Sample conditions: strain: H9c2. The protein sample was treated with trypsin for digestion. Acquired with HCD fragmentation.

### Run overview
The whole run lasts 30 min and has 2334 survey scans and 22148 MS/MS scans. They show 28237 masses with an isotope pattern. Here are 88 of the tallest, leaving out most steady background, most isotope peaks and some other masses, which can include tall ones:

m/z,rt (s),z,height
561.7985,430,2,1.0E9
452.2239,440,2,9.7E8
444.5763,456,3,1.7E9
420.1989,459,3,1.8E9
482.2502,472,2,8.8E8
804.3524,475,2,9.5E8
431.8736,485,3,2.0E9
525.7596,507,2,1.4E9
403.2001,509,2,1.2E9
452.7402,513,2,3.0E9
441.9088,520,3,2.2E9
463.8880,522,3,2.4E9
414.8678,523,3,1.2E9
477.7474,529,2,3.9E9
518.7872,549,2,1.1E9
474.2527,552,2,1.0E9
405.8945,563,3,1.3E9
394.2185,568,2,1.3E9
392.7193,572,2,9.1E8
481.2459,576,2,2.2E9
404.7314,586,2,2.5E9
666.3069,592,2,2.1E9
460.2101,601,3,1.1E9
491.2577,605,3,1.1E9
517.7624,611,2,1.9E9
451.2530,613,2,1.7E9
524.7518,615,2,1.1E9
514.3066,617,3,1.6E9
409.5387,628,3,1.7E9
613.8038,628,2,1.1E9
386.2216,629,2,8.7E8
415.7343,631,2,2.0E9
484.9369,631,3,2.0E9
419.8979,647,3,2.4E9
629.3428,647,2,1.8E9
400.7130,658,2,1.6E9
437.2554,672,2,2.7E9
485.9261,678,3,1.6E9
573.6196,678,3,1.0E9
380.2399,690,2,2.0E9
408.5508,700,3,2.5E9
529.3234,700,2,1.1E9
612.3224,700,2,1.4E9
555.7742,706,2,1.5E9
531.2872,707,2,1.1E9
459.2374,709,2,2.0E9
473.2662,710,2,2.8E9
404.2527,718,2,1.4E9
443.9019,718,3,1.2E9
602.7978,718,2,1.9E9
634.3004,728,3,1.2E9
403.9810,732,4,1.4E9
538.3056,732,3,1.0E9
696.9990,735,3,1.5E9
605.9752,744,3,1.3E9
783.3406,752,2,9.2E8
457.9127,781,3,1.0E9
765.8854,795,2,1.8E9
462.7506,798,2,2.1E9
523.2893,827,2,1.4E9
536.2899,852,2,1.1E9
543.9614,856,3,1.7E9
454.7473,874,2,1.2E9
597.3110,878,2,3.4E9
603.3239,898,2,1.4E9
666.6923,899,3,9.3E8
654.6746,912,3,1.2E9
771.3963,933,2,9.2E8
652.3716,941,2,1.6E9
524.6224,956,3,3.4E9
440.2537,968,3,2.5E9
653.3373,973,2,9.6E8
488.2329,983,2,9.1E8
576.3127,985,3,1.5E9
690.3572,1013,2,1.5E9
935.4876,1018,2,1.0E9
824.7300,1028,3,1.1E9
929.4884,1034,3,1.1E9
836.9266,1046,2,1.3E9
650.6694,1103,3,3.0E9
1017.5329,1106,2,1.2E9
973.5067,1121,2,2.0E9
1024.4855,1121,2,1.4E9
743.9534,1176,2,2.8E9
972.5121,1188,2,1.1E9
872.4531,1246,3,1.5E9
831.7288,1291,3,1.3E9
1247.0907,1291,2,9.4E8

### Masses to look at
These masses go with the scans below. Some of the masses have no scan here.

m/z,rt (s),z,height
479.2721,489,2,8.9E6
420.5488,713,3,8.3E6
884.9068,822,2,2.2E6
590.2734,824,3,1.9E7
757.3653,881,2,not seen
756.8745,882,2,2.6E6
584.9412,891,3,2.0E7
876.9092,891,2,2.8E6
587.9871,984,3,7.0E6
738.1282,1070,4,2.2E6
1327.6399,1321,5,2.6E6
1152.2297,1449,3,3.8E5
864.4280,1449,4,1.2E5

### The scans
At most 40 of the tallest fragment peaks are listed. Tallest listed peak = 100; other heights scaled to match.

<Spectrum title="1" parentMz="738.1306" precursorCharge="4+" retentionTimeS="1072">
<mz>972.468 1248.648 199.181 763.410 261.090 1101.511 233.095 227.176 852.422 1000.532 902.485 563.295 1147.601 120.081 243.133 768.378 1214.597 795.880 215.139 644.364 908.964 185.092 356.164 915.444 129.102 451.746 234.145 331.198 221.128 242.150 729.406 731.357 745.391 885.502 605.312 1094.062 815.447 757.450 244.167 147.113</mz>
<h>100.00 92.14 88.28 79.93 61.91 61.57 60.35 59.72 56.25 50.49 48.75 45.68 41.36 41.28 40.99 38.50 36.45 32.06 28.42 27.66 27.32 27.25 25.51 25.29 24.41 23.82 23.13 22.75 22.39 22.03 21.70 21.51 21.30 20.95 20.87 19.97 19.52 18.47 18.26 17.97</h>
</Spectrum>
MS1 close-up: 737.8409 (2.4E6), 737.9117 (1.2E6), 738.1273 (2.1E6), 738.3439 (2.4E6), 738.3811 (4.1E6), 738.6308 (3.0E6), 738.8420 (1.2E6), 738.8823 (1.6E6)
Top candidate: QSTSFLVLQEILESDGKGDPNKPSGFR
Match confidence: 0.90
Also possible: none close
Assigned peaks:
mz,ion
120.081,imm(F)
451.746,y8²⁺
563.295,y5
731.357,y14²⁺
745.391,b7-H2O
795.880,y15²⁺
852.422,y16²⁺
902.485,y8
908.964,y17²⁺
1094.062,y20²⁺
Likely also present: ILTFDQLALESPK [z=2] - y1 147.113, b2 227.176, y2 244.167, y3 331.198, y6 644.364, y7 757.450, y8 885.502, y9 1000.532, y10 1147.601, y11 1248.648

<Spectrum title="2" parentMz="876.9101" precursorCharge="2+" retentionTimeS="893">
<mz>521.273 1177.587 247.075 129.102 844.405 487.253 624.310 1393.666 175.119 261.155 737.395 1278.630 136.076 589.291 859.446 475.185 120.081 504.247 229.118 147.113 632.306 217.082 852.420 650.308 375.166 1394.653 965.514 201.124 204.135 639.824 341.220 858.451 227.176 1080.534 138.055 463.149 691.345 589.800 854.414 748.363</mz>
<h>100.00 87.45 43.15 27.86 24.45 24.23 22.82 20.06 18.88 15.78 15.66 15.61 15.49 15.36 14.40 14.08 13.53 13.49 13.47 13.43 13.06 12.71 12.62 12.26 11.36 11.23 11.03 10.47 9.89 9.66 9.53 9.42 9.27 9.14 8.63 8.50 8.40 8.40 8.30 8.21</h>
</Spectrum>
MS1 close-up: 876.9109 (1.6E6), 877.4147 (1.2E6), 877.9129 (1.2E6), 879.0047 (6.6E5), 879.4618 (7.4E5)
Top candidate: MDIDTPDIDIHGPEGK
Match confidence: 0.99
Also possible: none close
Assigned peaks:
mz,ion
129.102,y1-H2O
147.113,y1
201.124,int(DI-CO)
204.135,y2
217.082,int(DT)
229.118,int(DI)
247.075,b2
475.185,b4
487.253,y5
589.291,y11²⁺
624.310,y6
639.824,y12²⁺
691.345,int(PDIDIH)
737.395,y7
852.420,y8
965.514,y9
1080.534,y10
1177.587,y11
1278.630,y12
1393.666,y13

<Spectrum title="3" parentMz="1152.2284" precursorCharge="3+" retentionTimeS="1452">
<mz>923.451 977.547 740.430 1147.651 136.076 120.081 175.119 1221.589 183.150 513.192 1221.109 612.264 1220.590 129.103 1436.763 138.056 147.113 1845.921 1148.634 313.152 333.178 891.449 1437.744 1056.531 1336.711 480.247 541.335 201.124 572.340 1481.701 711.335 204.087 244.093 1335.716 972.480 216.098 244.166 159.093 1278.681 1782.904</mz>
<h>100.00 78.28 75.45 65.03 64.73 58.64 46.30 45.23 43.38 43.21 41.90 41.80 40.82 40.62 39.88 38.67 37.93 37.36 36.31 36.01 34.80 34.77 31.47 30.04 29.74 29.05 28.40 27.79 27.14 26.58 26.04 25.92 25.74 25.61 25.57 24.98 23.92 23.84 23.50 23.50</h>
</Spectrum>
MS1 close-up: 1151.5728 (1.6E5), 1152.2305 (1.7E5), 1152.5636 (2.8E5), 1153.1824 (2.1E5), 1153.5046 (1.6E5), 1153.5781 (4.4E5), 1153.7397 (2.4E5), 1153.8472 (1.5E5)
Top candidate: YDQQAEEDLRNWIEEVTGMGIGTNFQLGLK
Match confidence: 0.60
Also possible: none close
Assigned peaks:
mz,ion
120.081,imm(F)
129.103,y1-H2O
136.076,imm(Y)
147.113,y1
159.093,imm(W)
541.335,y5-NH3
977.547,y9
1147.651,y11
1278.681,y12
1335.716,y13
1336.711,y13 iso1
1436.763,y14

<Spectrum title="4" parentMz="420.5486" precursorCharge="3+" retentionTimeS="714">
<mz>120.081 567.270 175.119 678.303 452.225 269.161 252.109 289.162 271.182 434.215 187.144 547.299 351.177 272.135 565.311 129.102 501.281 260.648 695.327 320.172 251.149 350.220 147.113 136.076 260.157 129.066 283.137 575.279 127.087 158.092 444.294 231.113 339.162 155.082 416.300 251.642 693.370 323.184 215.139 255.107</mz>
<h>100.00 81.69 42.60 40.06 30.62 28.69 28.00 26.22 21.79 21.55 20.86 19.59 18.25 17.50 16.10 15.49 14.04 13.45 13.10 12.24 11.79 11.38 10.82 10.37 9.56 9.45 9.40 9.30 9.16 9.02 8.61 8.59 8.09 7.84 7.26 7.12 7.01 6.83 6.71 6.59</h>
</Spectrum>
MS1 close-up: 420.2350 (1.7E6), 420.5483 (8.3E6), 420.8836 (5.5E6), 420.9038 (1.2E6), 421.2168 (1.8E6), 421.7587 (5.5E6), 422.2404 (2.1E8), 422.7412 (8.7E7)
Top candidate: GGHVTLQFMNR
Match confidence: 0.99
Also possible: none close
Assigned peaks:
mz,ion
120.081,imm(F)
158.092,y1-NH3
175.119,y1
187.144,int(TL-CO)
215.139,int(TL)
252.109,b3
272.135,y2-NH3
289.162,y2
323.184,a4
351.177,b4
434.215,b5-H2O
452.225,b5
547.299,b6-H2O
565.311,b6
567.270,y4
678.303,y5-NH3
693.370,b7
695.327,y5

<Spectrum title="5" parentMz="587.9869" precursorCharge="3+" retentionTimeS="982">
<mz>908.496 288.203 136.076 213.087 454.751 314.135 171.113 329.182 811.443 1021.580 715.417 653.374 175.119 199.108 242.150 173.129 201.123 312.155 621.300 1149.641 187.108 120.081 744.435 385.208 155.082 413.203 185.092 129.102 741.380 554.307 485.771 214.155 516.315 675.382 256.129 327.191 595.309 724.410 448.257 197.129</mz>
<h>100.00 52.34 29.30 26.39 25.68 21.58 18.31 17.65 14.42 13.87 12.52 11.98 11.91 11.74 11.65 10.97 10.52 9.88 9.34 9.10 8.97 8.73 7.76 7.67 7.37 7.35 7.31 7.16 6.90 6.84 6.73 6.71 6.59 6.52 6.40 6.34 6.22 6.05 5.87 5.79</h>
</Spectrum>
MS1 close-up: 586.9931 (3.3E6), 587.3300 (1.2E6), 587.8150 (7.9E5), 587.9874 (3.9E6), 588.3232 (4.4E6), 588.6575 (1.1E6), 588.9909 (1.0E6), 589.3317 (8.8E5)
Top candidate: TPDVSIQLPSAHLDLR
Match confidence: 0.99
Also possible: none close
Assigned peaks:
mz,ion
171.113,a2
173.129,int(SI-CO)
175.119,y1
185.092,int(PS)
187.108,int(VS)
199.108,b2
201.123,int(SI)
213.087,int(PD)
214.155,int(IQ-CO)
242.150,int(IQ)
256.129,int(PSA)
288.203,y2
312.155,int(PDV)
314.135,b3
327.191,y5²⁺
329.182,int(SIQ)
385.208,a4
413.203,b4
454.751,y8²⁺
516.315,y4
554.307,y15³⁺
595.309,b6-H2O
621.300,int(PSAHLD)
653.374,y5
675.382,y12²⁺
724.410,y6
741.380,b7
811.443,y7
908.496,y8
1021.580,y9
1149.641,y10

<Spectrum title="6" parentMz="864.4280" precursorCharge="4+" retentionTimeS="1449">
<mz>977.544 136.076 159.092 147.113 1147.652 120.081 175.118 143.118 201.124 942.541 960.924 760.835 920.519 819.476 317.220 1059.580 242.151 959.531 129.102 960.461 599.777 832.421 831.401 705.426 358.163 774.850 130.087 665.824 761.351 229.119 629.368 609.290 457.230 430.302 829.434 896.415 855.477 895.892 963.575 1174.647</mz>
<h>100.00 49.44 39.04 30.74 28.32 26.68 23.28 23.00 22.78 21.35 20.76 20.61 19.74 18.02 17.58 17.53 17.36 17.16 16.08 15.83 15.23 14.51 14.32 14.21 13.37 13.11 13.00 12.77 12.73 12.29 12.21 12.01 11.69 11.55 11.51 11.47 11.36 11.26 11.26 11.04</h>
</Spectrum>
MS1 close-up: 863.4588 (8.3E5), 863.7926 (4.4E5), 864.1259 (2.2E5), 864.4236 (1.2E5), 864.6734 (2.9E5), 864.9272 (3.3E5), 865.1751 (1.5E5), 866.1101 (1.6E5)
Top candidate: YDQQAEEDLRNWIEEVTGMGIGTNFQLGLK
Match confidence: 0.90
Also possible: none close
Assigned peaks:
mz,ion
120.081,imm(F)
129.102,y1-H2O
130.087,y1-NH3
136.076,imm(Y)
147.113,y1
159.092,imm(W)
201.124,int(VT)
229.119,int(DL)
242.151,int(QL)
317.220,y3
358.163,int(EDL)
430.302,y4
457.230,int(RNW)
705.426,y6
774.850,b12²⁺
819.476,y7
895.892,b14²⁺
920.519,y8
959.531,y9-H2O
977.544,y9
1147.652,y11

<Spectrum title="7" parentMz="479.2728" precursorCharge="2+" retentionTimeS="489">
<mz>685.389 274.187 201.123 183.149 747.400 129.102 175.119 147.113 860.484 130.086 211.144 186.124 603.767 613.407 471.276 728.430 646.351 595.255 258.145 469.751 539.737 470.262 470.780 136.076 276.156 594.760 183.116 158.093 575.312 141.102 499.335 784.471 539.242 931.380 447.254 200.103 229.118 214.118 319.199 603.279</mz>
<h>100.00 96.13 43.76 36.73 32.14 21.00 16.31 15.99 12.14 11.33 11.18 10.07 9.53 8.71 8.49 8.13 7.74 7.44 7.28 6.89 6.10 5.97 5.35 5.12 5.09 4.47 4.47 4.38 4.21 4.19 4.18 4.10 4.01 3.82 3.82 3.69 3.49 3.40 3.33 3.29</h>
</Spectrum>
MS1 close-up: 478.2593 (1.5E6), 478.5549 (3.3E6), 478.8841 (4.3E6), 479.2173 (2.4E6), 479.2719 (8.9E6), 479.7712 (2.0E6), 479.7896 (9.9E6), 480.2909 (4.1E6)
Top candidate: PLTAQQATK
Match confidence: 0.99
Also possible: none close
Assigned peaks:
mz,ion
129.102,y1-H2O
130.086,y1-NH3
147.113,y1
183.149,a2
211.144,b2
319.199,y3
447.254,y4
470.262,precursor-H2O²⁺
575.312,y5
646.351,y6
747.400,y7
860.484,y8

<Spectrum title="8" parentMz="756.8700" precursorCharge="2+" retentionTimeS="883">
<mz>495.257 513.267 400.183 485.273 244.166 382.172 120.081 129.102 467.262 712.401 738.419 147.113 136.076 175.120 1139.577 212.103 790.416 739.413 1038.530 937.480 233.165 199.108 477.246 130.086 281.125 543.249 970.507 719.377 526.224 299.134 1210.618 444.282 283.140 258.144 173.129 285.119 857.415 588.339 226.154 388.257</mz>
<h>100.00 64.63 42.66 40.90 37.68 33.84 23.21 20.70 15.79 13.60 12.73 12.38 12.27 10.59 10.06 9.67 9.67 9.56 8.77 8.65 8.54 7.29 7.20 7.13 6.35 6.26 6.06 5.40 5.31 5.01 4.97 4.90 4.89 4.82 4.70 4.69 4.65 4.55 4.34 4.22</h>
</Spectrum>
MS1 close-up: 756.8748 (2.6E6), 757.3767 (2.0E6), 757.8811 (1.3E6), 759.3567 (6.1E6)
Top candidate: GGSTATTFAMAELQK
Match confidence: 0.99
Also possible: none close
Assigned peaks:
mz,ion
120.081,imm(F)
129.102,y1-H2O
130.086,y1-NH3
147.113,y1
258.144,y2-NH3
285.119,b4-H2O
388.257,y3
588.339,y5
719.377,y6
790.416,y7
937.480,y8
1038.530,y9
1139.577,y10
1210.618,y11

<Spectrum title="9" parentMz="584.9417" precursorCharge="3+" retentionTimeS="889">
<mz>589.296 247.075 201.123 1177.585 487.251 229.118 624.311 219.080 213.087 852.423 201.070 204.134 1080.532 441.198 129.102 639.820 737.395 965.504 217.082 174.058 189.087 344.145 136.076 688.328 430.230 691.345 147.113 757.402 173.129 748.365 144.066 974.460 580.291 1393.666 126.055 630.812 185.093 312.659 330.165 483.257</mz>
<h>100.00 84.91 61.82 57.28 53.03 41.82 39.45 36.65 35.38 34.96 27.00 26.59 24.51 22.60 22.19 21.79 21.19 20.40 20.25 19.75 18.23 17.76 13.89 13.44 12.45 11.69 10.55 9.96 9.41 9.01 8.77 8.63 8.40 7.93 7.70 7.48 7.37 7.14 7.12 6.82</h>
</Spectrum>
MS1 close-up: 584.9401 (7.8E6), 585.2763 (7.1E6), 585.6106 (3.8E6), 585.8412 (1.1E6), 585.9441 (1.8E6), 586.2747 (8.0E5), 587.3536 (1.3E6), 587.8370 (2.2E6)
Same neutral mass as scan 2, at another charge and at about the same time. The peaks in common include scan 2's y7, y8, y9, y10, y11, y11²⁺, y12²⁺ and y13.
Top candidate: MDIDTPDIDIHGPEGK
Match confidence: 0.99
Also possible: none close
Assigned peaks:
mz,ion
129.102,y1-H2O
147.113,y1
185.093,int(PD-CO)
189.087,int(DT-CO)
201.123,int(DI-CO)
204.134,y2
213.087,int(PD)
217.082,int(DT)
219.080,a2
229.118,int(DI)
247.075,b2
312.659,y6²⁺
330.165,int(IDT)
344.145,int(DID)
430.230,y4
441.198,int(PDID)
483.257,y9²⁺
487.251,y5
580.291,y11-H2O²⁺
589.296,y11²⁺
624.311,y6
630.812,y12-H2O²⁺
639.820,y12²⁺
688.328,y13-H2O²⁺
691.345,int(PDIDIH)
737.395,y7
852.423,y8
965.504,y9
1080.532,y10
1177.585,y11
1393.666,y13

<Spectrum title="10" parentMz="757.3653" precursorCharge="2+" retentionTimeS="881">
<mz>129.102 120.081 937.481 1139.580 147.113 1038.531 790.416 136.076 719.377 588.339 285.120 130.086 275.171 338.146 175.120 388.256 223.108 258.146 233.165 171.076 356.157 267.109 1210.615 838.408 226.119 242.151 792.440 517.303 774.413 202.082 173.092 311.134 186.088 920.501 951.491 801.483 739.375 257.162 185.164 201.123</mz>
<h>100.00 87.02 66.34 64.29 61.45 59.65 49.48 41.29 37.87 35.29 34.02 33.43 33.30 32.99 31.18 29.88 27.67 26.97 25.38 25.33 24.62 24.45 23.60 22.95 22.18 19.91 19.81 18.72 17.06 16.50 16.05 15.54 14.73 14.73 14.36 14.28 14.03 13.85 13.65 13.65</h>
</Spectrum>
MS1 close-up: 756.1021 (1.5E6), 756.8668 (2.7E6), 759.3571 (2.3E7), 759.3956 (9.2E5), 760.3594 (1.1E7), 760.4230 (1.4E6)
Top candidate: GGSTATTFAMAELQK as its M+1 isotope
Match confidence: 0.90
Also possible: none close
Assigned peaks:
mz,ion
120.081,imm(F)
129.102,y1-H2O
130.086,y1-NH3
147.113,y1
173.092,int(TA)
202.082,b3
242.151,int(LQ)
257.162,y2-H2O
258.146,y2-NH3
275.171,y2
285.120,b4-H2O
356.157,b5-H2O
388.256,y3
517.303,y4
588.339,y5
719.377,y6
790.416,y7
937.481,y8
1038.531,y9
1139.580,y10
1210.615,y11

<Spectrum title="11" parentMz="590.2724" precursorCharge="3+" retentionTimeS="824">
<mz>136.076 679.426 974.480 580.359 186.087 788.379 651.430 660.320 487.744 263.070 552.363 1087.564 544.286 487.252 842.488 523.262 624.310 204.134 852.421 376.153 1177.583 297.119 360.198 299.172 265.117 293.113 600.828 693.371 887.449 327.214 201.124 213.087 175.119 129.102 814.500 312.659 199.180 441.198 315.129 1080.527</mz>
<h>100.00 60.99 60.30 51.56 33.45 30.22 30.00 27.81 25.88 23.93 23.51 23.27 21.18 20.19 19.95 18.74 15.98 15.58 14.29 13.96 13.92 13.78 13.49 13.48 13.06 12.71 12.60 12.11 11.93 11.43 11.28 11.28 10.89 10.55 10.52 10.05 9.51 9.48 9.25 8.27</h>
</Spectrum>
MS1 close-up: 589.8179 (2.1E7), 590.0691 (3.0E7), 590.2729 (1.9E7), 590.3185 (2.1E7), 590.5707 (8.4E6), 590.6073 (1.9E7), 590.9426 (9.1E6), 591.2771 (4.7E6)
Relative to scan 2, this peptide measures about 15.99 Da heavier. Shared peaks include scan 2's y2, y5, y6, y8, y10 and y11. Shifted by that mass: scan 2's b2 to 263.070.
Top candidate: M[+15.9949]DIDTPDIDIHGPEGK
Match confidence: 0.99
Also possible: none close
Assigned peaks:
mz,ion
129.102,y1-H2O
204.134,y2
263.070,b2
312.659,y6²⁺
360.198,y7-H2O²⁺
376.153,b3
487.252,y5
624.310,y6
852.421,y8
1080.527,y10
1177.583,y11
Likely also present: GLRPGVVYEGQLISVQHYGQR [z=4] - y1 175.119, b3 327.214, y4 523.262, b6 580.359, y5 660.320, b7 679.426, y6 788.379, b8 842.488, y7 887.449, y8 974.480, y9 1087.564

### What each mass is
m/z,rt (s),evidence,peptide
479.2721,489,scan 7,PLTAQQATK
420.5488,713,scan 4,GGHVTLQFMNR
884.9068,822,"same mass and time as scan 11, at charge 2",M[+15.9949]DIDTPDIDIHGPEGK
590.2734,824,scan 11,M[+15.9949]DIDTPDIDIHGPEGK
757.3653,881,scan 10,GGSTATTFAMAELQK as its M+1 isotope
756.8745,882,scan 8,GGSTATTFAMAELQK
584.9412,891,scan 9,MDIDTPDIDIHGPEGK
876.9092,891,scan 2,MDIDTPDIDIHGPEGK
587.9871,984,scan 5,TPDVSIQLPSAHLDLR
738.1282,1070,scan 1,QSTSFLVLQEILESDGKGDPNKPSGFR
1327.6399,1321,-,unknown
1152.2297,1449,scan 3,YDQQAEEDLRNWIEEVTGMGIGTNFQLGLK (uncertain)
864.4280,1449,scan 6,YDQQAEEDLRNWIEEVTGMGIGTNFQLGLK